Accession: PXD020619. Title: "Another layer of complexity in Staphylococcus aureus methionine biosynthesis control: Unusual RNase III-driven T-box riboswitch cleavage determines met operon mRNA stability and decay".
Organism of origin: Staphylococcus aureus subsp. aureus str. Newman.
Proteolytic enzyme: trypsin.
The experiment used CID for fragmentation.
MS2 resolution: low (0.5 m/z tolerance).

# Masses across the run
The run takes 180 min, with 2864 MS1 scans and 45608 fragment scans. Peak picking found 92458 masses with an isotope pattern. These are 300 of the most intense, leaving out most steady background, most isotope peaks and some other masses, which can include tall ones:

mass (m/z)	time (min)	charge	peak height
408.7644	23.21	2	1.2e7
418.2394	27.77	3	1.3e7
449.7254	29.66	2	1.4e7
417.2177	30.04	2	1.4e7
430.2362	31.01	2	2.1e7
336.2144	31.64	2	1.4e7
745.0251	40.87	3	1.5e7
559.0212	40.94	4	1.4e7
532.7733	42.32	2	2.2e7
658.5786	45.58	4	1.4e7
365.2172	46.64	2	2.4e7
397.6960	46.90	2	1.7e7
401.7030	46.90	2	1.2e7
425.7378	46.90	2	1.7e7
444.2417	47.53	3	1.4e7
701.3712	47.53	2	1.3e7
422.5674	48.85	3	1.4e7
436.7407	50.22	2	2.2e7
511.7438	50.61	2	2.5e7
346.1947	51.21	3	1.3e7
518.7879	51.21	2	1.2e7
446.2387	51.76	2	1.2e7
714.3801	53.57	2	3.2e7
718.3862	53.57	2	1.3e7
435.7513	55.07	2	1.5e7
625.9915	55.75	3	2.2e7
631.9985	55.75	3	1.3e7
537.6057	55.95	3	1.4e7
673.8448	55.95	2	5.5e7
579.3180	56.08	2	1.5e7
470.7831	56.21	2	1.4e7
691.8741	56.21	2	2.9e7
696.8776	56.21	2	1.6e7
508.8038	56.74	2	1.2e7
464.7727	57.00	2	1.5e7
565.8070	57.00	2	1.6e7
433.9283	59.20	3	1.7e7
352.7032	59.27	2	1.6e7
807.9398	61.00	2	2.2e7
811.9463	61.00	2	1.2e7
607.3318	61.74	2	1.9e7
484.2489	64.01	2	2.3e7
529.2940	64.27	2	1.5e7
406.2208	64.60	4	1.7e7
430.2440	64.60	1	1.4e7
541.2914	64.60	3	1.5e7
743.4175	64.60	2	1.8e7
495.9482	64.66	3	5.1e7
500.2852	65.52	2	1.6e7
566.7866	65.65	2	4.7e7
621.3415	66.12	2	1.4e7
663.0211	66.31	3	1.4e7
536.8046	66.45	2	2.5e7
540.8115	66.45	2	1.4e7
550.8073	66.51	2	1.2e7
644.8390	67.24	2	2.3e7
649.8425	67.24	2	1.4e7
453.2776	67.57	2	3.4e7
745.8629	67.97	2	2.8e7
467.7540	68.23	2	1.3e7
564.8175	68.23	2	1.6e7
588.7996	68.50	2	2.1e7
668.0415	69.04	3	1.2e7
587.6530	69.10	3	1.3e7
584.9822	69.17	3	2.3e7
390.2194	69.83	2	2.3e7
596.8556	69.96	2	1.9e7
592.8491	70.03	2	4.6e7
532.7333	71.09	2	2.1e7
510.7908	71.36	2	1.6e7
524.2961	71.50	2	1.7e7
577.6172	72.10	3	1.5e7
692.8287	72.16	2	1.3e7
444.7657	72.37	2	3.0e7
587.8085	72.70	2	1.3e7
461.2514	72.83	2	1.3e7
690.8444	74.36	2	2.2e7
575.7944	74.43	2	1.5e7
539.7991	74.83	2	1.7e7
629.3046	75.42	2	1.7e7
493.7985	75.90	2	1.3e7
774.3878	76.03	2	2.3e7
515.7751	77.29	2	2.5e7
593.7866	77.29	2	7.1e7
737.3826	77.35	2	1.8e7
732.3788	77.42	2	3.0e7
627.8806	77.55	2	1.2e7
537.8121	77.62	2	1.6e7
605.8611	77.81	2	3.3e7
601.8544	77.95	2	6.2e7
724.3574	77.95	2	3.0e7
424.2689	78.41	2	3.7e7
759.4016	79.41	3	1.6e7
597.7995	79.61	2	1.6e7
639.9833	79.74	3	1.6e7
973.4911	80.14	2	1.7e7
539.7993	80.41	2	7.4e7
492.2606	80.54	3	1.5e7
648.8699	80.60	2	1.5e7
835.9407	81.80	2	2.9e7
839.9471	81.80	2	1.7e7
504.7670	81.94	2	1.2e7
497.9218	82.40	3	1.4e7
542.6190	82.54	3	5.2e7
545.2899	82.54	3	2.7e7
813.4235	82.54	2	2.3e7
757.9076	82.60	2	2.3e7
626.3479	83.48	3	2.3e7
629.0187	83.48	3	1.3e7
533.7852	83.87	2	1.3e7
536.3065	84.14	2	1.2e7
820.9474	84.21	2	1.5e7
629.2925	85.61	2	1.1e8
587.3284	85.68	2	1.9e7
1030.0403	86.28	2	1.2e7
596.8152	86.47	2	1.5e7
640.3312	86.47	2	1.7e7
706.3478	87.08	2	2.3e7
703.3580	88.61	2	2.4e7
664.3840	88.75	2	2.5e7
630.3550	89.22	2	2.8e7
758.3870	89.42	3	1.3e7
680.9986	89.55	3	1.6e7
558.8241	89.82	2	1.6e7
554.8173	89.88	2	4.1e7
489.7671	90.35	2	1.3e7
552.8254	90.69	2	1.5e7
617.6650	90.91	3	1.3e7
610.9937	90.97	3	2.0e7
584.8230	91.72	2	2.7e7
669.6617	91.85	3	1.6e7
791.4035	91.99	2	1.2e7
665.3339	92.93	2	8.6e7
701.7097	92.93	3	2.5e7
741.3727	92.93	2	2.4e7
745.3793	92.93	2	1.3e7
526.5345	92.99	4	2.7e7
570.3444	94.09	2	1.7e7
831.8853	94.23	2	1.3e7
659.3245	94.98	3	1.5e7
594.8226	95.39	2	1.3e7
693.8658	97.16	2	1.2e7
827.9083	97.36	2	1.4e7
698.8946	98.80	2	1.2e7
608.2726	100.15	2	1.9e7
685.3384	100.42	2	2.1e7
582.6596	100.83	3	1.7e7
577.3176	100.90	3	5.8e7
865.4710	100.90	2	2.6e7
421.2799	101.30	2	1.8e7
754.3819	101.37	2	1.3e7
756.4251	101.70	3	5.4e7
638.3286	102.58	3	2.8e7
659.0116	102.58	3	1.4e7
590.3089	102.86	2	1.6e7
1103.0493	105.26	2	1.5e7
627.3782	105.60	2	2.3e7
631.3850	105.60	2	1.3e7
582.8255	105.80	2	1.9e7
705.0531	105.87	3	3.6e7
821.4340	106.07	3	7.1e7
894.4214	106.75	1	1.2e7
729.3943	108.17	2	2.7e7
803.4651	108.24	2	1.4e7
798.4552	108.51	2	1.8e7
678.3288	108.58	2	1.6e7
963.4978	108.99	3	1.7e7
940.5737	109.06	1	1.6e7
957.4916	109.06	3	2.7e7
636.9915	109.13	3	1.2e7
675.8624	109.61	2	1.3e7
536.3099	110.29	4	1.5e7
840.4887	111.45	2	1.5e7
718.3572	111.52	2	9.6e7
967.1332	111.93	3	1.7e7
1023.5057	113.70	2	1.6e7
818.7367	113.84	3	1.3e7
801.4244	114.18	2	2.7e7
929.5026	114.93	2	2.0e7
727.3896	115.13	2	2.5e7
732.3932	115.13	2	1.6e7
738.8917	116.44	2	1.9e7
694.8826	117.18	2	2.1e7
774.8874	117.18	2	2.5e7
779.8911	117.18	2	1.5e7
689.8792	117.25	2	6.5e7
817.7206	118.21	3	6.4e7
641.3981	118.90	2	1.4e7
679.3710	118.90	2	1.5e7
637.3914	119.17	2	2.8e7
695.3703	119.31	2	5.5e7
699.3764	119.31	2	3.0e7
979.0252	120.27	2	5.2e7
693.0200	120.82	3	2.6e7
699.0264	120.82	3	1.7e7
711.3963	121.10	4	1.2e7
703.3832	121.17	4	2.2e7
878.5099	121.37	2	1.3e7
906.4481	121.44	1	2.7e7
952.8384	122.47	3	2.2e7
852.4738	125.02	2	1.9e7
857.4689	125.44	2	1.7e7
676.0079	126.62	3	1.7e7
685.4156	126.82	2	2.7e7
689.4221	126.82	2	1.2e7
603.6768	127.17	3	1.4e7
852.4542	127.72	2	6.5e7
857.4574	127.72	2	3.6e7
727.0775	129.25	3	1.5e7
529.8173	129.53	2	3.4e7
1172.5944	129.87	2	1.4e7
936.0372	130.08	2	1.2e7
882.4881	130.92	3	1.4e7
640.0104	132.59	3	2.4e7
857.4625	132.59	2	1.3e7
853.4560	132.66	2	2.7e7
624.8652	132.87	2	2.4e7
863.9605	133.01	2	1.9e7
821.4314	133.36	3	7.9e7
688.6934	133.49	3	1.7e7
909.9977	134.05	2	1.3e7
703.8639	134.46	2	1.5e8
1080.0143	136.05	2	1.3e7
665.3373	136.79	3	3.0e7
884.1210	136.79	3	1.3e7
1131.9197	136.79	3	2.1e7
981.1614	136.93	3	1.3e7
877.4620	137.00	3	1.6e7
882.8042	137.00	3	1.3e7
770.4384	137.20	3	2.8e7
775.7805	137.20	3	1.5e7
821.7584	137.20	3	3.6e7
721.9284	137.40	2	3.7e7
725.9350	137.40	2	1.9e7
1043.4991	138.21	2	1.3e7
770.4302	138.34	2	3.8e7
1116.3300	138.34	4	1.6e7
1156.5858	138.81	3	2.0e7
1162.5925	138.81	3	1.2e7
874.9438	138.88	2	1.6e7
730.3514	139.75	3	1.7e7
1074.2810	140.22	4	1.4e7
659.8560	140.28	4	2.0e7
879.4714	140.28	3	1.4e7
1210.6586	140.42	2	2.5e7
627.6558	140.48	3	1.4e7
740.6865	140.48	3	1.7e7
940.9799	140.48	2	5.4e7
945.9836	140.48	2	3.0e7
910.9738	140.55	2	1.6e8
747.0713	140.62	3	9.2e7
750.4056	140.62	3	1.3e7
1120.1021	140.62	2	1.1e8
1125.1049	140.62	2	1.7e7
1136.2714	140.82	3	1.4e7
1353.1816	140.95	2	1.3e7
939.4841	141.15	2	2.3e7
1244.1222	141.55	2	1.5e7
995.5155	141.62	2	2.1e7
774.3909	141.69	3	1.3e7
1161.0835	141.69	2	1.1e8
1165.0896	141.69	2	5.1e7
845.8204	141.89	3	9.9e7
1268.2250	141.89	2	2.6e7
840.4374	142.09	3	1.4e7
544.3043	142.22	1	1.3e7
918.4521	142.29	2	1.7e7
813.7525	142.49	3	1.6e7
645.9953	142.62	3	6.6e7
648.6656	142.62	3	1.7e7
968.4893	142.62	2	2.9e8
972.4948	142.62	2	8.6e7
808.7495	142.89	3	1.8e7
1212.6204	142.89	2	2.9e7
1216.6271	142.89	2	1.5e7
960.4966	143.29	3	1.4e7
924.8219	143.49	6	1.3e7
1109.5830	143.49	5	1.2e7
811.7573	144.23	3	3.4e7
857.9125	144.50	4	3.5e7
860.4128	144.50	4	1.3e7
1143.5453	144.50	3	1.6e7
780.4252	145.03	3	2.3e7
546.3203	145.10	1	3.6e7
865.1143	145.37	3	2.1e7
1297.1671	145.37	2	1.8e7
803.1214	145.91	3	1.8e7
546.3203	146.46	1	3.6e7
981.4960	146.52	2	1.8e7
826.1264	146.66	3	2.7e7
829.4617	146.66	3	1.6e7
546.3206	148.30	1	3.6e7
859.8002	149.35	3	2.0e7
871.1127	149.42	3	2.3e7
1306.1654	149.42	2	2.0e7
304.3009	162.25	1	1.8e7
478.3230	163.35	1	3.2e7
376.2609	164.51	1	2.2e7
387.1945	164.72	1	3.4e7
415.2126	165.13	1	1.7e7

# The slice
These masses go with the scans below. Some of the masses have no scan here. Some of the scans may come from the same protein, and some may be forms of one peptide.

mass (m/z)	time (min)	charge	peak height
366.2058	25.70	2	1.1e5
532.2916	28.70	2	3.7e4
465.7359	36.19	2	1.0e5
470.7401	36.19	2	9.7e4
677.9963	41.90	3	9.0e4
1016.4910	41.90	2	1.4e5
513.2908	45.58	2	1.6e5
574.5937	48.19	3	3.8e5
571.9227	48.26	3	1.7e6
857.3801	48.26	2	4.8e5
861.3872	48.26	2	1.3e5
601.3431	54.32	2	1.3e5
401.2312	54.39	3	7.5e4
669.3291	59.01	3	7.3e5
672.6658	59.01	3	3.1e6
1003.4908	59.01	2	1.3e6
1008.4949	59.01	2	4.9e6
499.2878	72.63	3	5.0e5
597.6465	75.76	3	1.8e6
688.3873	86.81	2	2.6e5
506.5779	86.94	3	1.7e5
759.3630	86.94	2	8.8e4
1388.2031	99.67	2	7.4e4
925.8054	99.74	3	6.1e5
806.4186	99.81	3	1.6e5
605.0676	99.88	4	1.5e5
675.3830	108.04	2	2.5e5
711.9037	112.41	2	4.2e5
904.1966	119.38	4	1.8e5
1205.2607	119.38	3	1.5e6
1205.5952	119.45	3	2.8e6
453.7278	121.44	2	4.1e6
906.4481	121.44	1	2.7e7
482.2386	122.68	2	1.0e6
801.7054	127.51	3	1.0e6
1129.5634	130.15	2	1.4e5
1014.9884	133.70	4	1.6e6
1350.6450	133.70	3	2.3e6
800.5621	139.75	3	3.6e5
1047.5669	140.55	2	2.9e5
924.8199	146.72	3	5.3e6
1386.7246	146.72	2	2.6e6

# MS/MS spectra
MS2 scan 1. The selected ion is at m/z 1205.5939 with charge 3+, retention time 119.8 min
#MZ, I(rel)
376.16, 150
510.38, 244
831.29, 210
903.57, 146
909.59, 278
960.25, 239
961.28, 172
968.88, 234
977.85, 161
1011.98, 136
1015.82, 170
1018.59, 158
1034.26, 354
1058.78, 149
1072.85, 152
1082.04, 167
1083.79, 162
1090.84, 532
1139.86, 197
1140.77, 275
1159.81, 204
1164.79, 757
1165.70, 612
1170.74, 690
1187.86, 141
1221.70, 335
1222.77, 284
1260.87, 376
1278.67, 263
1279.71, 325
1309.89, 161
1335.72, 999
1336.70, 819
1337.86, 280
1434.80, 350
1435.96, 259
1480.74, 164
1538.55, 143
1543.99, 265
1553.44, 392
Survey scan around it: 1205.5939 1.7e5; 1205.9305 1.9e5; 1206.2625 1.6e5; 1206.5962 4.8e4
Match: LGSTADASEFENKEPYDVLIVGGGPASGSAAIYTAR at M+1 50% / LGSTADASEFEN[Deamidated]KEPYDVLIVGGGPASGSAAIYTAR 30% / another sequence or form 20%
From: Alkyl hydroperoxide reductase subunit F (ahpF, P66012), if the peptide is right
Fragment annotation for the leading candidate: 510.38 y4, 909.59 y9, 1164.79 y12 +PAS, 1221.70 y13 +G, 1278.67 y14 +G, 1335.72 y15 +G, 1434.80 y16 +V, 831.29 y18++ +LI, 977.85 b18++, 1034.26 b19++ +L, 1090.84 b20++ +I, 1309.89 b26++, 1187.86 y24-H2O++, 1159.81 b22-H2O++, 1543.99 b32-H2O++, 1165.70 y12 M+1, 1222.77 y13 M+1, 1336.70 y15 M+1, 1435.96 y16 M+1

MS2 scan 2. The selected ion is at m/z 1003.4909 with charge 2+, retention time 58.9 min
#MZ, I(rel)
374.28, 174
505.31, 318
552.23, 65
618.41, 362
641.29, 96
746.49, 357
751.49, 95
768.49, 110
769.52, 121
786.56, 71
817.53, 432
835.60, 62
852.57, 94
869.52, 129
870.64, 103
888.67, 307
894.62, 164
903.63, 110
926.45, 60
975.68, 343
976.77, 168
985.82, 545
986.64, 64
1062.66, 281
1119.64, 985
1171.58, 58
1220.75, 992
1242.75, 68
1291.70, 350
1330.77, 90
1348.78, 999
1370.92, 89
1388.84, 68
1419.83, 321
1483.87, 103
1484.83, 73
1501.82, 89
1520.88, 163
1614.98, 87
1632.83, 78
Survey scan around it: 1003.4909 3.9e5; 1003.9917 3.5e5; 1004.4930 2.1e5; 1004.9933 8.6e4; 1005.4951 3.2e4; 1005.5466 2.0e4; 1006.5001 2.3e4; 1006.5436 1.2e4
Match: LSNGNTAGATGSSAAQIMAQR 99%
From: Probable transglycosylase IsaA (isaA, A6QK59)
Fragment annotation: 374.28 y3 +AQR, 505.31 y4 +M, 618.41 y5 +I, 746.49 y6 +Q, 817.53 y7 +A, 888.67 y8 +A, 975.68 y9 +S, 1062.66 y10 +S, 1119.64 y11 +G, 1220.75 y12 +T, 1291.70 y13 +A, 1348.78 y14 +G, 1419.83 y15 +A, 1520.88 y16 +T, 903.63 y19++ +NGN, 786.56 b9, 1388.84 b16, 1501.82 b17 +I, 1632.83 b18 +M, 1330.77 y14-H2O, 894.62 y19-H2O++, 641.29 b7-NH3, 768.49 b9-H2O, 769.52 b9-NH3, 869.52 b10-H2O, 926.45 b11-H2O, 1171.58 b14-H2O, 1242.75 b15-H2O, 1483.87 b17-H2O, 1614.98 b18-H2O, 976.77 y9 M+1

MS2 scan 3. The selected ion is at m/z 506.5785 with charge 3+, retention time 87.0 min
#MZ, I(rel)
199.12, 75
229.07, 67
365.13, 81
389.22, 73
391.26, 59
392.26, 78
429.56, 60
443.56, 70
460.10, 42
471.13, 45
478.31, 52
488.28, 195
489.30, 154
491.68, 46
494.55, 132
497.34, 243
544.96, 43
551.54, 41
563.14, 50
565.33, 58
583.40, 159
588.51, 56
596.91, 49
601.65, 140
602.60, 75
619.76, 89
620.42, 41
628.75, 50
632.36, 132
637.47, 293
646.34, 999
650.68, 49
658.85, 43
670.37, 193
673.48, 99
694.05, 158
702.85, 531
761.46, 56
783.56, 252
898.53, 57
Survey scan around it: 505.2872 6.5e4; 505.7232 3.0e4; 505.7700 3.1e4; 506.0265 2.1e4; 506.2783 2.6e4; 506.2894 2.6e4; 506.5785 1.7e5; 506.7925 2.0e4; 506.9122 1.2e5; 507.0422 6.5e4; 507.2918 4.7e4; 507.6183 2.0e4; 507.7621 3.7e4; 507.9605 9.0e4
Match: LLDHMFENEAYK[Label:13C(6)15N(2)] 99%
From: Uncharacterized protein (NWMN_1187, A0A0H3KCG1)
Fragment annotation: 389.22 y3 +AYK[Label:13C(6)15N(2)], 632.36 y5 +NE, 761.46 y6 +E, 646.34 y10++, 702.85 y11++ +L, 565.33 b9++, 637.47 y10-H2O++, 694.05 y11-H2O++, 673.48 b11-H2O++, 199.12 a2

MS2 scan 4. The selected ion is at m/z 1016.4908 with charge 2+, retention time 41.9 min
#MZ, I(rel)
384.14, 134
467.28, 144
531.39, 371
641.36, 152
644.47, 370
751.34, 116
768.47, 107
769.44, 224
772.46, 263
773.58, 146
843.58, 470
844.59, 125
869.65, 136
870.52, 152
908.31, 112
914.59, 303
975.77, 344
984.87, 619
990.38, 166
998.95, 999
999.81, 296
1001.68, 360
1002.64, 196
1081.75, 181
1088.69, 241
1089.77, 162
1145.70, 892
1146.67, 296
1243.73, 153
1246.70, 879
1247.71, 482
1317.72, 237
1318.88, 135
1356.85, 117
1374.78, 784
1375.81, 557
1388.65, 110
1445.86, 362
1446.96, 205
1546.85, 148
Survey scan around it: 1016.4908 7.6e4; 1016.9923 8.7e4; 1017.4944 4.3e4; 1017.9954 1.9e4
Relative to scan 2, the neutral mass is about 26.00 Da heavier. The peaks in common include that scan's b16. Shifted by that mass: that scan's y4 to 531.39, y5 to 644.47, y6 to 772.46, y7 to 843.58, y8 to 914.59.
Match: LSNGNTAGATGSSAAQIM[Oxidation]AQR[Label:13C(6)15N(4)] 99%
From: Probable transglycosylase IsaA (isaA, A6QK59)
Fragment annotation: 531.39 y4, 644.47 y5 +I, 772.46 y6 +Q, 843.58 y7 +A, 914.59 y8 +A, 1001.68 y9 +S, 1088.69 y10 +S, 1145.70 y11 +G, 1246.70 y12 +T, 1317.72 y13 +A, 1374.78 y14 +G, 1445.86 y15 +A, 1546.85 y16 +T, 1388.65 b16, 1356.85 y14-H2O, 641.36 b7-NH3, 768.47 b9-H2O, 769.44 b9-NH3, 869.65 b10-H2O, 870.52 b10-NH3, 1243.73 b15-NH3, 773.58 y6 M+1, 844.59 y7 M+1, 1002.64 y9 M+1, 1089.77 y10 M+1, 1146.67 y11 M+1, 1247.71 y12 M+1, 1318.88 y13 M+1, 1375.81 y14 M+1, 1446.96 y15 M+1

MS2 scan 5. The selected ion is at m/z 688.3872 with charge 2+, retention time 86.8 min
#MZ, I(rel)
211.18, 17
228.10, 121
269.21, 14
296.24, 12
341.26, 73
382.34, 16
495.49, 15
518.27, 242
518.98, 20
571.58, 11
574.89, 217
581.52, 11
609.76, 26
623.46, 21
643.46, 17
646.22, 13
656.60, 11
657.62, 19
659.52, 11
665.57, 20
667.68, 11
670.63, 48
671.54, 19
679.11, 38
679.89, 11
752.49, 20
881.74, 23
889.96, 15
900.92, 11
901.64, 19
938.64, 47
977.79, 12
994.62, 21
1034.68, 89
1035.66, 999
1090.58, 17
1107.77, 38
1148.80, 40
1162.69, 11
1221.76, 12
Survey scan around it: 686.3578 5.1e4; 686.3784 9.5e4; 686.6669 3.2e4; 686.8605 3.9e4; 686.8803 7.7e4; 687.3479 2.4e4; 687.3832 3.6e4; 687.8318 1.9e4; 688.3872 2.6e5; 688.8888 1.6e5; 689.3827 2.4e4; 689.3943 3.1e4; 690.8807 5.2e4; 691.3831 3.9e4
Match: LNIPGEEQLINK[Label:13C(6)15N(2)] 99%
From: Alkyl hydroperoxide reductase subunit F (ahpF, P66012)
Fragment annotation: 623.46 y5, 938.64 y8 +GEE, 1035.66 y9 +P, 518.27 y9++, 1148.80 y10 +I, 574.89 y10++, 228.10 b2 +LN, 341.26 b3 +I, 994.62 b9, 1107.77 b10 +I

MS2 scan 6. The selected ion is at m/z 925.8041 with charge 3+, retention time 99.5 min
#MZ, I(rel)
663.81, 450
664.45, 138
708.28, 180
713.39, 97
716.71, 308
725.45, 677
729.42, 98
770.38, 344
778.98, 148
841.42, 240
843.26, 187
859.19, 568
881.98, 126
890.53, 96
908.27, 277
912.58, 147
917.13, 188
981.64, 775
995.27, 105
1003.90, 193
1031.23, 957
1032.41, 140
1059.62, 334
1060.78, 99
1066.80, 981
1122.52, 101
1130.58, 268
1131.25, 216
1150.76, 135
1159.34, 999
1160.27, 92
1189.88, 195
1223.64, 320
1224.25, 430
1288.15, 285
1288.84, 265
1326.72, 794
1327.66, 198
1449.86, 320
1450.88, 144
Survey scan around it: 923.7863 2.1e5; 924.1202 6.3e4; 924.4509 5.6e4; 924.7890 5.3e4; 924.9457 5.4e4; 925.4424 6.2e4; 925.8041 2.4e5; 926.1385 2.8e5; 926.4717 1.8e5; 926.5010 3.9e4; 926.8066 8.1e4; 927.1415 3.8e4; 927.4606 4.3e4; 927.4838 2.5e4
Match: GEIVIDR[Label:13C(6)15N(4)]NNNTNVPGIFAAGDVTDQK[Label:13C(6)15N(2)] 90%
From: Alkyl hydroperoxide reductase subunit F (ahpF, P66012)
Fragment annotation: 713.39 y6, 770.38 y7 +G, 841.42 y8 +A, 912.58 y9 +A, 1059.62 y10 +F, 1326.72 y13 +PGI, 663.81 y13++, 1449.86 b13, 725.45 b13++, 859.19 b16++ +PGI, 1003.90 b19++ +FAA, 1189.88 b23++, 890.53 b8-NH3, 1060.78 y10 M+1, 1327.66 y13 M+1, 1450.88 b13 M+1

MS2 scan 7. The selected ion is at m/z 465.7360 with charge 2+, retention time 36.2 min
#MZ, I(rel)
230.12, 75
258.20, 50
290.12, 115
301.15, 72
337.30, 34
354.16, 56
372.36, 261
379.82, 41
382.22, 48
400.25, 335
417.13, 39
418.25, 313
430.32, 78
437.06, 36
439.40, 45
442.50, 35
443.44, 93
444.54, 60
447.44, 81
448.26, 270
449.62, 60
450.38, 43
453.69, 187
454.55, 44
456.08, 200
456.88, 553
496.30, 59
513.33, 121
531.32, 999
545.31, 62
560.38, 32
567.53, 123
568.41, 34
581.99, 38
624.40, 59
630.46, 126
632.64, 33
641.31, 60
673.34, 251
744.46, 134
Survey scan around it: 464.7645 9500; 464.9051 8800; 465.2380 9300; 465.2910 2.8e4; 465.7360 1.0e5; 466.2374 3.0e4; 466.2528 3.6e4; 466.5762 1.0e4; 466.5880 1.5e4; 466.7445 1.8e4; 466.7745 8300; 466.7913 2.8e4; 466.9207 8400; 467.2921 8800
Match: ADNVLQDR 99%
From: Alkyl hydroperoxide reductase subunit F (ahpF, P66012)
Fragment annotation: 290.12 y2 +DR, 418.25 y3 +Q, 531.32 y4 +L, 630.46 y5 +V, 744.46 y6 +N, 430.32 y7++ +D, 301.15 b3 +ADN, 400.25 b4 +V, 513.33 b5 +L, 641.31 b6 +Q, 382.22 b4-H2O, 496.30 b5-NH3, 624.40 b6-NH3, 456.88 precursor-H2O++

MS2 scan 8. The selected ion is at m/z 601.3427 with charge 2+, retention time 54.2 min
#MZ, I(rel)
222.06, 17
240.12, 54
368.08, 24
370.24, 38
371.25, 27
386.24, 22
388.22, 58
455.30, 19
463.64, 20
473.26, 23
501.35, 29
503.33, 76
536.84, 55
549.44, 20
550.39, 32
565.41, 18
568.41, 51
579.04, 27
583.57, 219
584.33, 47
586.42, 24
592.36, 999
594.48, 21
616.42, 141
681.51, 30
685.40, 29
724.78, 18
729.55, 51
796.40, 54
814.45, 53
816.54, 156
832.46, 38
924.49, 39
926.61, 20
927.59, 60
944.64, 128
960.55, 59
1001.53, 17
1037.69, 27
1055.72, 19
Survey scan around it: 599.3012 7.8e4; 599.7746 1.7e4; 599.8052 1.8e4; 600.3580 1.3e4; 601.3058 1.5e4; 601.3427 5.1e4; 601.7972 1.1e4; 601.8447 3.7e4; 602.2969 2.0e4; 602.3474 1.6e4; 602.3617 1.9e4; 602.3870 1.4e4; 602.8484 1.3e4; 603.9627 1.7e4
Match: EKQSIIDQIK 99%
From: Alkyl hydroperoxide reductase subunit F (ahpF, P66012)
Fragment annotation: 388.22 y3 +QIK, 503.33 y4 +D, 616.42 y5 +I, 729.55 y6 +I, 816.54 y7 +S, 944.64 y8 +Q, 536.84 y9++ +K, 386.24 b3 +EKQ, 473.26 b4 +S, 586.42 b5 +I, 814.45 b7 +ID, 370.24 y3-H2O, 926.61 y8-H2O, 927.59 y8-NH3, 240.12 b2-H2O, 455.30 b4-H2O, 568.41 b5-H2O, 681.51 b6-H2O, 796.40 b7-H2O, 924.49 b8-H2O, 1037.69 b9-H2O, 592.36 precursor-H2O++

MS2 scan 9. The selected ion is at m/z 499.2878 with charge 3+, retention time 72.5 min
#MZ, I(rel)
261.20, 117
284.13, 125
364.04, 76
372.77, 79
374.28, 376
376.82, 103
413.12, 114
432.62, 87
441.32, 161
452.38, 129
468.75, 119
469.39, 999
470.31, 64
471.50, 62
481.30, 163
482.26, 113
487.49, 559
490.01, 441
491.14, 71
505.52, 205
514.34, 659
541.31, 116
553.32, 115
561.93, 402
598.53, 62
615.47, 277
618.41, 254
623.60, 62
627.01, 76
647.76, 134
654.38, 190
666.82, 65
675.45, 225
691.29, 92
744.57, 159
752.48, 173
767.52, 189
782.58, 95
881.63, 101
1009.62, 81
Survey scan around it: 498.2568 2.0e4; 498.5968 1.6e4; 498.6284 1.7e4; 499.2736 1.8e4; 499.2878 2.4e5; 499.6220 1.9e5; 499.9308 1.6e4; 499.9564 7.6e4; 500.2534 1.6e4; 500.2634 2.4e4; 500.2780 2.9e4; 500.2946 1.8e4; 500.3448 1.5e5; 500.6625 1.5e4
Match: KLNIPGEEQLINK 99%
From: Alkyl hydroperoxide reductase subunit F (ahpF, P66012)
Fragment annotation: 261.20 y2 +NK, 374.28 y3 +I, 487.49 y4 +L, 615.47 y5 +Q, 744.57 y6 +E, 372.77 y6++, 514.34 y9++ +PGE, 469.39 b4, 623.60 b6 +PG, 752.48 b7 +E, 376.82 b7++, 881.63 b8 +E, 441.32 b8++, 1009.62 b9 +Q, 561.93 b10++ +L, 618.41 b11++ +I, 598.53 y5-NH3, 452.38 b4-NH3, 505.52 b9++ or y9-H2O++, 675.45 b12++ or y12-H2O++, 470.31 b4 M+1

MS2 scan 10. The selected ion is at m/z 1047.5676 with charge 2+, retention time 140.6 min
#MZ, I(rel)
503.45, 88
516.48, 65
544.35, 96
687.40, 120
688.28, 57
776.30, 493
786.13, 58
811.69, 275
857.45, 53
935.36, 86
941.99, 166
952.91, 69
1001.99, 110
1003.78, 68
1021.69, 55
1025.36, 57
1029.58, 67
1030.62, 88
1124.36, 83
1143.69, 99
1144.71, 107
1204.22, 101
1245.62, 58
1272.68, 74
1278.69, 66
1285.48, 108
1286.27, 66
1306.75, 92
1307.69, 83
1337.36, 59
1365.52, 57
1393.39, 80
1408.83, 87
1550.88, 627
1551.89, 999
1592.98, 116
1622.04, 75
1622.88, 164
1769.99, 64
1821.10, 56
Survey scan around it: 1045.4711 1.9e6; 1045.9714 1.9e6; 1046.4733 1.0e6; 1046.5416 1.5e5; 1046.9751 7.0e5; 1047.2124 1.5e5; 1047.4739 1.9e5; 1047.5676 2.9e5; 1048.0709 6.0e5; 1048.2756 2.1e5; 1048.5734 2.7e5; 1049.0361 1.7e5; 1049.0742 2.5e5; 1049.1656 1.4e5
Match: VLLFAPFYNDQVALDIQK 99%
From: Uncharacterized protein (NWMN_2030, A0A0H3KI05)
Fragment annotation: 503.45 y4, 687.40 y6 +AL, 1029.58 y9 +DQV, 1143.69 y10 +N, 1306.75 y11 +Y, 1550.88 y13 +PF, 776.30 y13++, 1622.04 y14 +A, 811.69 y14++, 941.99 y16++ +LF, 544.35 b5, 516.48 a5, 688.28 y6 M+1, 1307.69 y11 M+1

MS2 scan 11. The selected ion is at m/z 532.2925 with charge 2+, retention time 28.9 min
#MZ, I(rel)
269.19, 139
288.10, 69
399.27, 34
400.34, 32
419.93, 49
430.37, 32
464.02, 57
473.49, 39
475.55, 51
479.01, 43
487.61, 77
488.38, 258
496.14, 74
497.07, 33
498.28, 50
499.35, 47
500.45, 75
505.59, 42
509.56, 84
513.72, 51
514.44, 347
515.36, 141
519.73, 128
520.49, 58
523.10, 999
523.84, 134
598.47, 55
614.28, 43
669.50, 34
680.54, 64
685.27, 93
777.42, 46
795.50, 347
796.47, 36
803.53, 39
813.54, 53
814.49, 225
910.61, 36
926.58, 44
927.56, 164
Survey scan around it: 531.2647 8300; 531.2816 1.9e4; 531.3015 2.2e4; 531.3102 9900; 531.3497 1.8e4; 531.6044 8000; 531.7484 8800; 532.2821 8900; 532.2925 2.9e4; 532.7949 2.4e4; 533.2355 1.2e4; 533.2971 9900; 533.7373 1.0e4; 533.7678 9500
Match: K[Label:13C(6)15N(2)]IEAMVDNK[Label:13C(6)15N(2)] 98%
From: Uncharacterized protein (NWMN_1187, A0A0H3KCG1)
Fragment annotation: 269.19 y2 +NK[Label:13C(6)15N(2)], 685.27 y6, 814.49 y7 +E, 927.56 y8 +I, 680.54 b6, 795.50 b7 +D, 910.61 y8-NH3, 777.42 b7-H2O, 523.10 precursor-H2O++

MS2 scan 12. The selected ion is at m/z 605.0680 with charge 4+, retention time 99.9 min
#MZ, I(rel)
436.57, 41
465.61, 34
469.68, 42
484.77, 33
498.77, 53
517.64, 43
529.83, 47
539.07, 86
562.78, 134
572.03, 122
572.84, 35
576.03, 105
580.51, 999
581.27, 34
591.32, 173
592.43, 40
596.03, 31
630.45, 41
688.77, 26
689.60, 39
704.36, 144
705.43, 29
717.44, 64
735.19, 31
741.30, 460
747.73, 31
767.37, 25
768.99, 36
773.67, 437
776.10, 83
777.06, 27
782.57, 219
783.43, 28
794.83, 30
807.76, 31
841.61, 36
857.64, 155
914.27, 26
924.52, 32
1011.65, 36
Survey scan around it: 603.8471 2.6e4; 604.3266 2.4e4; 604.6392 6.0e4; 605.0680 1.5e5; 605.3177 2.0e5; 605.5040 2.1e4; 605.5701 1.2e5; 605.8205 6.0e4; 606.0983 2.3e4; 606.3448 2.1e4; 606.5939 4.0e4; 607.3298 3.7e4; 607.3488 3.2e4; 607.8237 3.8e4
Match: VPAGGALAVDRHDFSGYITETLK 99%
From: Methylenetetrahydrofolate--tRNA-(uracil-5-)-methyltransferase TrmFO (trmFO, A6QGF1)
Fragment annotation: 591.32 y5, 704.36 y6 +I, 924.52 y8 +GY, 1011.65 y9 +S, 841.61 y14++, 741.30 y21+++, 773.67 y22+++ +P, 630.45 b13++, 776.10 b16++ +FSG, 857.64 b17++ +Y, 572.03 b17+++, 592.43 y5 M+1, 705.43 y6 M+1

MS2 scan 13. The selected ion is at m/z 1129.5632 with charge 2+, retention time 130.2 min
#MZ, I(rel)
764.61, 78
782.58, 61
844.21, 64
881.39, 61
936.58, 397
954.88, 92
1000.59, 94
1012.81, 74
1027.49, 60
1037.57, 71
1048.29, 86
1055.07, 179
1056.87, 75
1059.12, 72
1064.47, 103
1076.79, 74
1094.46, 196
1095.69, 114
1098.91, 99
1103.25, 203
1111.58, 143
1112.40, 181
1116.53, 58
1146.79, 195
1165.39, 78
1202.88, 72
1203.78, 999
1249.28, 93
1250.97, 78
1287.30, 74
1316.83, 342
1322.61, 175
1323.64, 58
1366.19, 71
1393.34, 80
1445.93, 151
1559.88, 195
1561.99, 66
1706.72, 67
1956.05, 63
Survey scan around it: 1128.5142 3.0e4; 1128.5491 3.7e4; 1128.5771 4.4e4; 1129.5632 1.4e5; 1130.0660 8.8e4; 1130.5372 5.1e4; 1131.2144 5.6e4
Match: YWTTFNEIGPIGDGQYLVGK 99%
From: 6-phospho-beta-galactosidase (lacG, A6QJ33)
Fragment annotation: 764.61 y7, 936.58 y9 +GD, 1146.79 y11 +PI, 1203.78 y12 +G, 1316.83 y13 +I, 1445.93 y14 +E, 1559.88 y15 +N, 1048.29 y19++, 1112.40 b9, 1322.61 b11 +PI, 1956.05 b17, 1037.57 b8-H2O, 1094.46 b9-H2O, 1027.49 a8, 1323.64 b11 M+1

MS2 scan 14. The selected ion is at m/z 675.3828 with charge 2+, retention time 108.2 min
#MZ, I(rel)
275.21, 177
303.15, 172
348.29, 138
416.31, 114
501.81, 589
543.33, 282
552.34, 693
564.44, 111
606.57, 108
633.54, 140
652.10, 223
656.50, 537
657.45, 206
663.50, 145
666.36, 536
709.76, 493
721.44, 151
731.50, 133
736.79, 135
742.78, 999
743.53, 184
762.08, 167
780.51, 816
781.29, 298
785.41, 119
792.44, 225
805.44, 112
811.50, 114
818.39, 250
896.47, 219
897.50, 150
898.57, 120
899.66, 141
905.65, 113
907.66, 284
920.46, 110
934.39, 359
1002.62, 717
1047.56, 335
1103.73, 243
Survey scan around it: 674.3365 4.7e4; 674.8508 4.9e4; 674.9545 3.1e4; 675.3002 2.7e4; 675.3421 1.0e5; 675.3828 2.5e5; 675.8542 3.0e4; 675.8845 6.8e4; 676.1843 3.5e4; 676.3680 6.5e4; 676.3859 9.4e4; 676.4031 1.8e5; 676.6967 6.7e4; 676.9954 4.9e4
Match: FVTPLAFQAISR 90%
From: Coenzyme A biosynthesis bifunctional protein CoaBC (coaBC, A0A0H3KCD1)
Fragment annotation: 721.44 y6, 792.44 y7 +A, 905.65 y8 +L, 1002.62 y9 +P, 501.81 y9++, 1103.73 y10 +T, 552.34 y10++, 348.29 b3 +FVT, 666.36 precursor-H2O++

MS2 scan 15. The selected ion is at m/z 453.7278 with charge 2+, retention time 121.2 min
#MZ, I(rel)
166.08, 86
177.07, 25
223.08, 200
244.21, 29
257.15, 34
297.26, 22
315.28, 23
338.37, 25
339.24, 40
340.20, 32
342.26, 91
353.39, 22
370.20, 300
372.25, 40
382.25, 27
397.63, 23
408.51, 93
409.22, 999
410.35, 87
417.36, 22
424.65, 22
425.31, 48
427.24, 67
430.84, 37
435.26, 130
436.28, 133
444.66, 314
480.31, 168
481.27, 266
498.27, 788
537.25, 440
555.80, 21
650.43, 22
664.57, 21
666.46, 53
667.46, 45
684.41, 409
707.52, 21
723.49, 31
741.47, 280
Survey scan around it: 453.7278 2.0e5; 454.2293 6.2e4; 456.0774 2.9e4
Match: AQGLGAWGF 99%
From: Probable transglycosylase IsaA (isaA, A6QK59)
Fragment annotation: 166.08 y1 +F, 223.08 y2 +G, 409.22 y3 +W, 537.25 y5 +GA, 650.43 y6 +L, 257.15 b3 +AQG, 370.20 b4 +L, 427.24 b5 +G, 498.27 b6 +A, 684.41 b7 +W, 741.47 b8 +G, 481.27 b6-NH3, 666.46 b7-H2O, 723.49 b8-H2O, 342.26 a4, 480.31 y4 or b6-H2O, 444.66 precursor-H2O++, 410.35 y3 M+1

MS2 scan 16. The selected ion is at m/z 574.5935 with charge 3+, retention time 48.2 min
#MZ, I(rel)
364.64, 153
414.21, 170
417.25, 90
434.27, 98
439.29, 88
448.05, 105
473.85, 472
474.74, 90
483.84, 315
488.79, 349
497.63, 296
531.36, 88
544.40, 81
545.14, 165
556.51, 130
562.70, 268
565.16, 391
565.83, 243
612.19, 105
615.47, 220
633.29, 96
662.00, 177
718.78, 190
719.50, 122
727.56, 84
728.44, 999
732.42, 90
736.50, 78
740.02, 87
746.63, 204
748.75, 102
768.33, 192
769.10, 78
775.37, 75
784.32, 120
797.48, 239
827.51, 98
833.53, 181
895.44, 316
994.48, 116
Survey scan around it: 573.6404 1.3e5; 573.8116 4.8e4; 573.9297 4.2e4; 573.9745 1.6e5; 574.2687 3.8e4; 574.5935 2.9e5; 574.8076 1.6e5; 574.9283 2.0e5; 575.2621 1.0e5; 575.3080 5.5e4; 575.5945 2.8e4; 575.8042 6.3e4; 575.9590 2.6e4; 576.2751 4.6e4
Match: GATSHYDYVC[Carbamidomethyl]NEVAK[Label:13C(6)15N(2)] 99%
From: 6,7-dimethyl-8-ribityllumazine synthase (ribH, A6QHU9)
Fragment annotation: 728.44 y6, 827.51 y7 +V, 414.21 y7++, 797.48 y13++, 732.42 b7, 895.44 b8 +Y, 994.48 b9 +V, 497.63 b9++, 748.75 b13++, 784.32 b14++ +A, 439.29 b8-H2O++, 488.79 b9-H2O++, 740.02 b13-H2O++, 775.37 b14-H2O++

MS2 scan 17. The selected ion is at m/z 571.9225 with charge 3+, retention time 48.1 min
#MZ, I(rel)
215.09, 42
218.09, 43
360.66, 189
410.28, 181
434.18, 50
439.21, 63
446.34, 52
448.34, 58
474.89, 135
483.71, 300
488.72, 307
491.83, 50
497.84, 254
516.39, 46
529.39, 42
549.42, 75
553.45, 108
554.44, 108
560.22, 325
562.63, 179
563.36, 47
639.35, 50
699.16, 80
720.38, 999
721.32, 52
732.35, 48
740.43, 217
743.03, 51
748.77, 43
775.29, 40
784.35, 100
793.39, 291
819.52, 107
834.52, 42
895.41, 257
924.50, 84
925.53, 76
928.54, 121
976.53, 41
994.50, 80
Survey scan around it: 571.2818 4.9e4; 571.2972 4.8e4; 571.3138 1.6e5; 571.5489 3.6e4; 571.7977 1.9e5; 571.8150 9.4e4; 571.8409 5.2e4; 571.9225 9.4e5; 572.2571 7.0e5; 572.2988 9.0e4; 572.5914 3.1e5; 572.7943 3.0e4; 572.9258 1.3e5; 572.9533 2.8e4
Compared with scan 16, the neutral mass is about 8.01 Da lighter. The peaks in common include scan 16's b7, b8, b9, b9++ and b13++. Shifted by that mass, divided by the ion's charge: that scan's y6 to 720.38, y7 to 819.52, y7++ to 410.28, y13++ to 793.39.
Match: GATSHYDYVC[Carbamidomethyl]NEVAK 99%
From: 6,7-dimethyl-8-ribityllumazine synthase (ribH, A6QHU9)
Fragment annotation: 218.09 y2 +AK, 446.34 y4 +EV, 560.22 y5 +N, 720.38 y6 +C[Carbamidomethyl], 360.66 y6++, 819.52 y7 +V, 410.28 y7++, 491.83 y8++ +Y, 549.42 y9++ +D, 743.03 y12++ +SHY, 793.39 y13++ +T, 732.35 b7, 895.41 b8 +Y, 448.34 b8++, 994.50 b9 +V, 497.84 b9++, 748.77 b13++, 439.21 b8-H2O++, 976.53 b9-H2O, 488.72 b9-H2O++, 699.16 b12++ or y11++, 784.35 b14++ or y13-H2O++, 721.32 y6 M+1

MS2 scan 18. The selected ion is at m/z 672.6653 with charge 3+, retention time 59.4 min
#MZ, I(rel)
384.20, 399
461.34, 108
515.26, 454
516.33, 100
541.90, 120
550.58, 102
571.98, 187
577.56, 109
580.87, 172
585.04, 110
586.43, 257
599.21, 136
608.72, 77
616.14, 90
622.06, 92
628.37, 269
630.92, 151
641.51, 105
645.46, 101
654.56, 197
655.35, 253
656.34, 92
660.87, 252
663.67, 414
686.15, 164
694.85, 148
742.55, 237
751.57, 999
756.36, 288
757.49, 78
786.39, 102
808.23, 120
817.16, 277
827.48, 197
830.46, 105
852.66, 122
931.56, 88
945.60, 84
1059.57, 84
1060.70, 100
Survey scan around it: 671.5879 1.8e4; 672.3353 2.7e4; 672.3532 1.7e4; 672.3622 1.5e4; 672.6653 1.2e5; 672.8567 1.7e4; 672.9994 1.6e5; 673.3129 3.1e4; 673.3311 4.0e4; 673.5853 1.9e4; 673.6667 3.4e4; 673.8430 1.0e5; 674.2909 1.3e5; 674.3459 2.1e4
Compared with scan 2, this peptide measures about 10.01 Da heavier. Shared peaks include that scan's b9. Moved by the same mass: scan 2's y3 to 384.20, y4 to 515.26, y5 to 628.37, y6 to 756.36, y7 to 827.48.
Match: LSNGNTAGATGSSAAQIMAQR[Label:13C(6)15N(4)] 90%
From: Probable transglycosylase IsaA (isaA, A6QK59)
Fragment annotation: 384.20 y3 +AQR[Label:13C(6)15N(4)], 515.26 y4 +M, 628.37 y5 +I, 756.36 y6 +Q, 827.48 y7 +A, 616.14 y12++, 786.39 b9, 630.92 b15++, 694.85 b16++ +Q, 751.57 b17++ +I, 817.16 b18++ +M, 852.66 b19++ +A, 586.43 b14-H2O++, 742.55 b17-H2O++, 757.49 y6 M+1

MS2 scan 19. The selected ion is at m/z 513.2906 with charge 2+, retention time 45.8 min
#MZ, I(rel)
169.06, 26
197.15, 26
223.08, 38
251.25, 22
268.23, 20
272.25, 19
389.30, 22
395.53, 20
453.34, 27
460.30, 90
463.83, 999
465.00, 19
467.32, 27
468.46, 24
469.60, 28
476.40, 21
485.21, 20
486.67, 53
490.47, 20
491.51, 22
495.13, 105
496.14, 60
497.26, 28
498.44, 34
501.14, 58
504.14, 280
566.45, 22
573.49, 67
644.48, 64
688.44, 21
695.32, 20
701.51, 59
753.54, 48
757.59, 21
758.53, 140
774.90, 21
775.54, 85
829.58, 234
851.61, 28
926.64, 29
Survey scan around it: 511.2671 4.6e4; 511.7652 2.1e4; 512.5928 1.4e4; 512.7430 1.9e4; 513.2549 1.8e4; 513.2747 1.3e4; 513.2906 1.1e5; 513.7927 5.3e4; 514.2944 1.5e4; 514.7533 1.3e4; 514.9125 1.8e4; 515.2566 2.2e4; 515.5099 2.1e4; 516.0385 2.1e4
Match: VPAGGALAVDR 99%
From: Methylenetetrahydrofolate--tRNA-(uracil-5-)-methyltransferase TrmFO (trmFO, A6QGF1)
Fragment annotation: 389.30 y3 +VDR, 460.30 y4 +A, 573.49 y5 +L, 644.48 y6 +A, 701.51 y7 +G, 758.53 y8 +G, 829.58 y9 +A, 926.64 y10 +P, 463.83 y10++, 197.15 b2 +VP, 268.23 b3 +A, 453.34 b6 +GGA, 566.45 b7 +L, 851.61 b10 +AVD, 272.25 y2-H2O, 251.25 b3-NH3, 504.14 precursor-H2O++

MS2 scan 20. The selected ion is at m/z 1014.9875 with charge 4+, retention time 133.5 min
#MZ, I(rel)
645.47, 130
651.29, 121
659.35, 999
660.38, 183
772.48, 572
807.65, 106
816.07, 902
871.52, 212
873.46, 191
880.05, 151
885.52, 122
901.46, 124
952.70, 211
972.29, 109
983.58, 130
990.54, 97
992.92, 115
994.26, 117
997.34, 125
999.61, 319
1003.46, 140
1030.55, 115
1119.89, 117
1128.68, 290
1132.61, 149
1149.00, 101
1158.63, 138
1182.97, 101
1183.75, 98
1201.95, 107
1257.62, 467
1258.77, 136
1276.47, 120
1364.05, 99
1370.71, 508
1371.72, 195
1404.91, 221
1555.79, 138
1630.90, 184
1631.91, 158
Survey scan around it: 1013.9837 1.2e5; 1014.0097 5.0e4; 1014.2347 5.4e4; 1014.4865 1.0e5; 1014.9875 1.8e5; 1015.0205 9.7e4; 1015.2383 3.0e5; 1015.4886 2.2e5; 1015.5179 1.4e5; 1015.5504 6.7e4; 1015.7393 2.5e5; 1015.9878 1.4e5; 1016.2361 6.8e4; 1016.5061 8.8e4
Match: ESNGQVNAYNPSGASGLFQTMPGWGPTNTVDQQINAAVK[Label:13C(6)15N(2)] 55% / DEGGRHTPFFSNYRPQFYFRTTDVTGVVHLPEGTE 15% / another sequence or form 30%
From: Probable transglycosylase IsaA (isaA, A6QK59), if the peptide is right
Fragment annotation for the leading candidate: 1132.61 y21++, 1276.47 b25++, 952.70 y18++ or b19-H2O++

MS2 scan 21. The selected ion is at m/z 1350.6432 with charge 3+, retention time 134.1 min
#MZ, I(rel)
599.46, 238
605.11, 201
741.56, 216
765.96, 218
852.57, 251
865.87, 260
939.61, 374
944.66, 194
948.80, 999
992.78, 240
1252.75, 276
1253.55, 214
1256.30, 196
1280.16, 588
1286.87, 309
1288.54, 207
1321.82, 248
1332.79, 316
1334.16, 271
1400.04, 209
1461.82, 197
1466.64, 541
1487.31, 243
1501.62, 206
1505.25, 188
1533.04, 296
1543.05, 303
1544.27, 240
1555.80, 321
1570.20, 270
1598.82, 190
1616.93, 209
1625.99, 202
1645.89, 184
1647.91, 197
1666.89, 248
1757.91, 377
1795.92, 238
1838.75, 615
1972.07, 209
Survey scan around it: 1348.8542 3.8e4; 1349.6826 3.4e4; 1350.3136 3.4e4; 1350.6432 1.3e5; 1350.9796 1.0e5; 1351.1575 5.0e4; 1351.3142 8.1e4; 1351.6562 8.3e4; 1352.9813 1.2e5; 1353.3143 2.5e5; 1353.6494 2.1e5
Match: ESNGQVNAYNPSGASGLFQTMPGWGPTNTVDQQINAAVK at M+1 30% / ESNGQVNAYN[Deamidated]PSGASGLFQTMPGWGPTNTVDQQINAAVK 10% / ESN[Deamidated]GQVNAYNPSGASGLFQTMPGWGPTNTVDQQINAAVK 5% / another sequence or form 55%
From: Probable transglycosylase IsaA (isaA, A6QK59), if the peptide is right
Fragment annotation for the leading candidate: 1555.80 y15, 948.80 y18++ +PGW, 1286.87 y24++, 1321.82 y25-H2O++

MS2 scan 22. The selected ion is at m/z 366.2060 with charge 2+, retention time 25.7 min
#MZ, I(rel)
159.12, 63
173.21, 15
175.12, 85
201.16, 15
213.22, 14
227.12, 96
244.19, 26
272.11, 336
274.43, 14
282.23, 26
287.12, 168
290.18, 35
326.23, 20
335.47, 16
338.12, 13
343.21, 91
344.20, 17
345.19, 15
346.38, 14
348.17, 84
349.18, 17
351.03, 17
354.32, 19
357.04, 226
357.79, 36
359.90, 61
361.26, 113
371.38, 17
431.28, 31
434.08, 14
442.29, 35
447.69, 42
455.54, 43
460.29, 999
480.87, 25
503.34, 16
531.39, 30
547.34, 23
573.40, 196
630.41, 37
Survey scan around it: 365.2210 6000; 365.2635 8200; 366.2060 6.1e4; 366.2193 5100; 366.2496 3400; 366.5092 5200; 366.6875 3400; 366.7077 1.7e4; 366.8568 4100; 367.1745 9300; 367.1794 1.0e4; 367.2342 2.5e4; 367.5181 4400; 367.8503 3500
Match: TGIVADR 99%
From: Alkyl hydroperoxide reductase subunit F (ahpF, P66012)
Fragment annotation: 175.12 y1 +R, 290.18 y2 +D, 361.26 y3 +A, 460.29 y4 +V, 573.40 y5 +I, 287.12 y5++, 630.41 y6 +G, 159.12 b2 +TG, 272.11 b3 +I, 343.21 y3-H2O, 244.19 a3, 357.04 precursor-H2O++

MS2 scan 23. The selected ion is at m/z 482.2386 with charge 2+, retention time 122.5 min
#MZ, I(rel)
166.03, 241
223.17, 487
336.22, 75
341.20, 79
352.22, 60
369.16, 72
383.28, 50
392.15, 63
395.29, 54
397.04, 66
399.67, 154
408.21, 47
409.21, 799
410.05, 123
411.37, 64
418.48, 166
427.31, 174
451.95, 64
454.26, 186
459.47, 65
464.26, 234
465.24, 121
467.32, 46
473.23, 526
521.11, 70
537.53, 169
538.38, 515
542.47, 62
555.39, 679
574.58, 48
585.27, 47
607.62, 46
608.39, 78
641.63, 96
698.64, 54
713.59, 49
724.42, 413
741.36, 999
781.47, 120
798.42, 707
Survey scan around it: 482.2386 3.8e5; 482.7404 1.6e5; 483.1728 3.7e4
Compared with scan 15, the neutral mass is about 57.02 Da heavier. The peaks in common include that scan's y1, y2 and y3. Moved by the same mass: scan 15's b4 to 427.31, b6 to 555.39, b7 to 741.36, b8 to 798.42.
Match: [Carbamidomethyl]-AQGLGAWGF 65% / another sequence or form 35%
From: Probable transglycosylase IsaA (isaA, A6QK59), if the peptide is right
Fragment annotation: 166.03 y1 +F, 223.17 y2 +G, 409.21 y3 +W, 427.31 b4, 555.39 b6 +GA, 741.36 b7 +W, 798.42 b8 +G, 392.15 y3-NH3, 467.32 b5-NH3, 724.42 b7-NH3, 781.47 b8-NH3, 473.23 precursor-H2O++, 410.05 y3 M+1

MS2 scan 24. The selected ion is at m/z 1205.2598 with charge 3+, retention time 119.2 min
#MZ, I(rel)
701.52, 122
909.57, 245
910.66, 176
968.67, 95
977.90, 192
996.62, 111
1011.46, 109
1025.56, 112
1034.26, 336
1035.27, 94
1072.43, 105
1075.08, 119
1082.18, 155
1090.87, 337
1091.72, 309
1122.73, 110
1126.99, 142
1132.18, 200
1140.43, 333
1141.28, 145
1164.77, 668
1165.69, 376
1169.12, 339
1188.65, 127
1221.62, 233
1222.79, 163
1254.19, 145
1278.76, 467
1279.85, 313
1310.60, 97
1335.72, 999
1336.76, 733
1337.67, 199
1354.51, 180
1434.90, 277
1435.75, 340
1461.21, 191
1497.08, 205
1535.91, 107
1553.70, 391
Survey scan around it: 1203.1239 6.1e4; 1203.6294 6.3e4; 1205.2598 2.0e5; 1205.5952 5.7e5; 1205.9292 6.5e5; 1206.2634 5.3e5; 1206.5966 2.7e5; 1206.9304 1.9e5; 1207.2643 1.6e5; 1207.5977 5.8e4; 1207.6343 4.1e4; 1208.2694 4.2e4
Match: LGSTADASEFENKEPYDVLIVGGGPASGSAAIYTAR 90%
From: Alkyl hydroperoxide reductase subunit F (ahpF, P66012)
Fragment annotation: 909.57 y9, 996.62 y10 +S, 1164.77 y12 +PA, 1221.62 y13 +G, 1278.76 y14 +G, 1335.72 y15 +G, 1434.90 y16 +V, 977.90 b18++, 1034.26 b19++ +L, 1090.87 b20++ +I, 1140.43 b21++ +V, 968.67 b18-H2O++, 910.66 y9 M+1, 1165.69 y12 M+1, 1222.79 y13 M+1, 1279.85 y14 M+1, 1336.76 y15 M+1

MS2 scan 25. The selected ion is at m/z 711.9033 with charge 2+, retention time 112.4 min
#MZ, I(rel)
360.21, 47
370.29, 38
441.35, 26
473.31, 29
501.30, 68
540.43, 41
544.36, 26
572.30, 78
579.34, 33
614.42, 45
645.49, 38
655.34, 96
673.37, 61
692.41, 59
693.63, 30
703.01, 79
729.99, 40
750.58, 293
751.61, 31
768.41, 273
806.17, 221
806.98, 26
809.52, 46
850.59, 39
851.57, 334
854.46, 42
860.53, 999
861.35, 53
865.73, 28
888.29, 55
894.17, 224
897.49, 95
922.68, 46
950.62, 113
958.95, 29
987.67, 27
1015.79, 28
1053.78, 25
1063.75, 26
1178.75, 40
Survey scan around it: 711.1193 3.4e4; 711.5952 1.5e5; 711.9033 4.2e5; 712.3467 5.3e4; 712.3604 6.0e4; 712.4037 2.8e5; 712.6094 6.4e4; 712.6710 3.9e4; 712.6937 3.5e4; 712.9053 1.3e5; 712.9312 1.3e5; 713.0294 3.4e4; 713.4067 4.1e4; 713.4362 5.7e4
Match: IMDLVTPIGLGQR[Label:13C(6)15N(4)] 99%
From: Transcription termination factor Rho (rho, A0A0H3KHZ8)
Fragment annotation: 370.29 y3 +GQR[Label:13C(6)15N(4)], 540.43 y5 +GL, 750.58 y7 +PI, 851.57 y8 +T, 950.62 y9 +V, 1063.75 y10 +L, 1178.75 y11 +D, 360.21 b3 +IMD, 473.31 b4 +L, 572.30 b5 +V, 673.37 b6 +T, 1053.78 b10, 922.68 b9-H2O, 544.36 a5, 645.49 a6, 655.34 b6-H2O or y12++, 703.01 precursor-H2O++, 751.61 y7 M+1

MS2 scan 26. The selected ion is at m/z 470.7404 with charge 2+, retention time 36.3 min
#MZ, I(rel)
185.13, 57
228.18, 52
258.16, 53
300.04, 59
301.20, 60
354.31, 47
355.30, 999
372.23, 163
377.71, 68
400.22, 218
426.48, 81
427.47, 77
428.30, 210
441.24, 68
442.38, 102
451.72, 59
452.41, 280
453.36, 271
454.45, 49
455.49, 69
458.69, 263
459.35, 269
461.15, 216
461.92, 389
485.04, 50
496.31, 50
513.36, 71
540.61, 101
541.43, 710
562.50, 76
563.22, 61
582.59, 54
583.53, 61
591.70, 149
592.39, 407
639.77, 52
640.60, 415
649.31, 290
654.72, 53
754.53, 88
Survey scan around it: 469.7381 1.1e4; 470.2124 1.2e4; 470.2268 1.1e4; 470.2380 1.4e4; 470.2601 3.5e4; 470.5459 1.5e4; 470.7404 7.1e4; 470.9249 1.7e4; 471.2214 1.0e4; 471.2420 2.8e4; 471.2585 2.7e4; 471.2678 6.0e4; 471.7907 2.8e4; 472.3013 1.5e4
Against scan 7, the neutral mass is about 10.01 Da heavier. Recurring here: scan 7's b3, b4 and b5. Shifted by that mass: that scan's y3 to 428.30, y4 to 541.43, y5 to 640.60, y6 to 754.53.
Match: ADNVLQDR[Label:13C(6)15N(4)] 99%
From: Alkyl hydroperoxide reductase subunit F (ahpF, P66012)
Fragment annotation: 185.13 y1 +R[Label:13C(6)15N(4)], 428.30 y3 +QD, 541.43 y4 +L, 640.60 y5 +V, 754.53 y6 +N, 301.20 b3 +ADN, 400.22 b4 +V, 513.36 b5 +L, 426.48 y7-H2O++, 496.31 b5-NH3, 372.23 a4, 461.92 precursor-H2O++

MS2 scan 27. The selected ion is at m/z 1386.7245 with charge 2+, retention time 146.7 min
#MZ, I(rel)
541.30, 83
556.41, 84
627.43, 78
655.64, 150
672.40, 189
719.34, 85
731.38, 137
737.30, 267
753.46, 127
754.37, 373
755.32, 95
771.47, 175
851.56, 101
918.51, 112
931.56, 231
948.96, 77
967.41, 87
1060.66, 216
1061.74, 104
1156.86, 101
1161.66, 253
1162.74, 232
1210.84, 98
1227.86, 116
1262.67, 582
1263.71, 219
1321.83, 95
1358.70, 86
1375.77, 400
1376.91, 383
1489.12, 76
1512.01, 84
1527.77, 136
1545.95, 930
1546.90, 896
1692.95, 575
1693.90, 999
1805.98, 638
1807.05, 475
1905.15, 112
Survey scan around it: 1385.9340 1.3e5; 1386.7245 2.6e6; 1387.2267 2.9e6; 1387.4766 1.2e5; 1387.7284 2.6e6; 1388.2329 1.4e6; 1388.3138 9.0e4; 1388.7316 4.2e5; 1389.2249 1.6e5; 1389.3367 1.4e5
Match: VNDQTNVPVIFGILTTESIEQAVER 99%
From: 6,7-dimethyl-8-ribityllumazine synthase (ribH, A6QHU9)
Fragment annotation: 731.38 y6, 931.56 y8 +SI, 1060.66 y9 +E, 1161.66 y10 +T, 1262.67 y11 +T, 1375.77 y12 +L, 1489.12 y13 +I, 1545.95 y14 +G, 1692.95 y15 +F, 1805.98 y16 +I, 1905.15 y17 +V, 672.40 b6, 771.47 b7 +V, 967.41 b9 +PV, 1227.86 b11 +IF, 1358.70 y12-NH3, 541.30 b5-NH3, 753.46 b7-H2O, 754.37 b7-NH3, 851.56 b8-NH3, 1210.84 b11-NH3, 755.32 b7-NH3 M+1, 1061.74 y9 M+1, 1162.74 y10 M+1, 1263.71 y11 M+1, 1376.91 y12 M+1, 1546.90 y14 M+1, 1807.05 y16 M+1

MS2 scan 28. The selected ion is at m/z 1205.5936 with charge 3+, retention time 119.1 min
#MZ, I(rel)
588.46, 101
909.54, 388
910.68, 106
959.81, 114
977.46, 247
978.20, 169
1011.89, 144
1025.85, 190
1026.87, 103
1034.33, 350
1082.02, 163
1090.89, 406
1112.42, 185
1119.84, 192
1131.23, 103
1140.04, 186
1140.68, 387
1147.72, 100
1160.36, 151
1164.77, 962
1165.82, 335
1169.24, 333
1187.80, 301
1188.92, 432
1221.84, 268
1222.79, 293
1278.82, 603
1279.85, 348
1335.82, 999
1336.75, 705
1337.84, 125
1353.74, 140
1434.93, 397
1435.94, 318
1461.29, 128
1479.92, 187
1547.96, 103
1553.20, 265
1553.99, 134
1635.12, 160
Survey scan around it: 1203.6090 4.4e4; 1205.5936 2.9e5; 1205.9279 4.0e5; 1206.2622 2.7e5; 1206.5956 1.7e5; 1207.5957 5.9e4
Match: LGSTADASEFENKEPYDVLIVGGGPASGSAAIYTAR at M+1 45% / LGSTADASEFEN[Deamidated]KEPYDVLIVGGGPASGSAAIYTAR 25% / another sequence or form 30%
From: Alkyl hydroperoxide reductase subunit F (ahpF, P66012), if the peptide is right
Fragment annotation for the leading candidate: 909.54 y9, 1164.77 y12 +PAS, 1221.84 y13 +G, 1278.82 y14 +G, 1335.82 y15 +G, 1434.93 y16 +V, 1547.96 y17 +I, 1119.84 y33+++, 1222.79 b12, 1479.92 b14 +KE, 977.46 b18++, 1034.33 b19++ +L, 1090.89 b20++ +I, 1140.04 b21++ +V, 1553.20 b32++, 1147.72 y12-NH3, 1131.23 b21-H2O++, 588.46 a7, 910.68 y9 M+1, 1165.82 y12 M+1, 1279.85 y14 M+1, 1336.75 y15 M+1, 1435.94 y16 M+1

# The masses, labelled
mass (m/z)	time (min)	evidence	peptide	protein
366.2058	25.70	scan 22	TGIVADR	ahpF
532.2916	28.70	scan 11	K[Label:13C(6)15N(2)]IEAMVDNK[Label:13C(6)15N(2)]	Uncharacterized protein (A0A0H3KCG1)
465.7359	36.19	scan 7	ADNVLQDR	ahpF
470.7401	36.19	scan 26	ADNVLQDR[Label:13C(6)15N(4)]	ahpF
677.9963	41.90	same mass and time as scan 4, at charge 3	LSNGNTAGATGSSAAQIM[Oxidation]AQR[Label:13C(6)15N(4)]	isaA
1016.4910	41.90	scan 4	LSNGNTAGATGSSAAQIM[Oxidation]AQR[Label:13C(6)15N(4)]	isaA
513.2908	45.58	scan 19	VPAGGALAVDR	trmFO
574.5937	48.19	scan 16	GATSHYDYVC[Carbamidomethyl]NEVAK[Label:13C(6)15N(2)]	ribH
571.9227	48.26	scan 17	GATSHYDYVC[Carbamidomethyl]NEVAK	ribH
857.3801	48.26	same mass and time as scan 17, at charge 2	GATSHYDYVC[Carbamidomethyl]NEVAK	ribH
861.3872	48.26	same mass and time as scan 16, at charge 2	GATSHYDYVC[Carbamidomethyl]NEVAK[Label:13C(6)15N(2)]	ribH
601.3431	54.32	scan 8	EKQSIIDQIK	ahpF
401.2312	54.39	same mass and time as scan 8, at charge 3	EKQSIIDQIK	ahpF
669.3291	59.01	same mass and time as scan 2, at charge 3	LSNGNTAGATGSSAAQIMAQR	isaA
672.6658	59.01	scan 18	LSNGNTAGATGSSAAQIMAQR[Label:13C(6)15N(4)]	isaA
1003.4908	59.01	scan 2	LSNGNTAGATGSSAAQIMAQR	isaA
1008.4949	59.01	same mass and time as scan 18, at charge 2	LSNGNTAGATGSSAAQIMAQR[Label:13C(6)15N(4)]	isaA
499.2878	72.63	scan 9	KLNIPGEEQLINK	ahpF
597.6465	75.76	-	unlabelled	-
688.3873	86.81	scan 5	LNIPGEEQLINK[Label:13C(6)15N(2)]	ahpF
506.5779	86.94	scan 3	LLDHMFENEAYK[Label:13C(6)15N(2)]	Uncharacterized protein (A0A0H3KCG1)
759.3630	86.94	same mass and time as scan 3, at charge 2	LLDHMFENEAYK[Label:13C(6)15N(2)]	Uncharacterized protein (A0A0H3KCG1)
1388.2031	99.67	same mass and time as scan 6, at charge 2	GEIVIDR[Label:13C(6)15N(4)]NNNTNVPGIFAAGDVTDQK[Label:13C(6)15N(2)]	ahpF
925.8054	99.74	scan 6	GEIVIDR[Label:13C(6)15N(4)]NNNTNVPGIFAAGDVTDQK[Label:13C(6)15N(2)]	ahpF
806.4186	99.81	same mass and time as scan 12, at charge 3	VPAGGALAVDRHDFSGYITETLK	trmFO
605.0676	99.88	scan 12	VPAGGALAVDRHDFSGYITETLK	trmFO
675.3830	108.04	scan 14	FVTPLAFQAISR	coaBC
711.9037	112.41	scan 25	IMDLVTPIGLGQR[Label:13C(6)15N(4)]	rho
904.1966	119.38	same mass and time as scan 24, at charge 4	LGSTADASEFENKEPYDVLIVGGGPASGSAAIYTAR	ahpF
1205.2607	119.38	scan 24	LGSTADASEFENKEPYDVLIVGGGPASGSAAIYTAR	ahpF
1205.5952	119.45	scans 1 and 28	LGSTADASEFENKEPYDVLIVGGGPASGSAAIYTAR at M+1 (uncertain)	ahpF, if the peptide is right
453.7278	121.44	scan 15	AQGLGAWGF	isaA
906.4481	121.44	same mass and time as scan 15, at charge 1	AQGLGAWGF	isaA
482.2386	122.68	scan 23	[Carbamidomethyl]-AQGLGAWGF (uncertain)	isaA, if the peptide is right
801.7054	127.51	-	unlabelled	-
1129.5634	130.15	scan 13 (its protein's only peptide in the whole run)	YWTTFNEIGPIGDGQYLVGK	lacG (rests on one peptide)
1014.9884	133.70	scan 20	ESNGQVNAYNPSGASGLFQTMPGWGPTNTVDQQINAAVK[Label:13C(6)15N(2)] (uncertain)	isaA, if the peptide is right
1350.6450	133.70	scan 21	ESNGQVNAYNPSGASGLFQTMPGWGPTNTVDQQINAAVK at M+1 (only a guess)	isaA, if the peptide is right
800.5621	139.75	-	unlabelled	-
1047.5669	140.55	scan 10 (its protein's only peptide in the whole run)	VLLFAPFYNDQVALDIQK	Uncharacterized protein (A0A0H3KI05) (rests on one peptide)
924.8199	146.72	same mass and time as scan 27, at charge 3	VNDQTNVPVIFGILTTESIEQAVER	ribH
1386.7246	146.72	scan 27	VNDQTNVPVIFGILTTESIEQAVER	ribH

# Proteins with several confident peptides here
- Scans 2, 4, 15 and 18: 2 peptides of Probable transglycosylase IsaA (isaA, A6QK59). These scans cover residues 148-168 and 225-233 of its 233 residues. Scans 20, 21 and 23 may belong here too.
- Scans 3 and 11: 2 peptides of Uncharacterized protein (NWMN_1187, A0A0H3KCG1). These scans cover residues 140-148 and 156-167 of its 421 residues.
- Scans 5, 6, 7, 8, 9, 22, 24 and 26: 7 peptides of Alkyl hydroperoxide reductase subunit F (ahpF, P66012). These scans cover residues 102-111, 191-226, 231-237, 318-330, 382-389 and 457-482 of its 507 residues. Scans 1 and 28 may belong here too.
- Scans 12 and 19: 2 peptides of Methylenetetrahydrofolate--tRNA-(uracil-5-)-methyltransferase TrmFO (trmFO, A6QGF1). These scans cover residues 88-110 of its 435 residues.
- Scans 16, 17 and 27: 2 peptides of 6,7-dimethyl-8-ribityllumazine synthase (ribH, A6QHU9). These scans cover residues 83-97 and 102-126 of its 154 residues.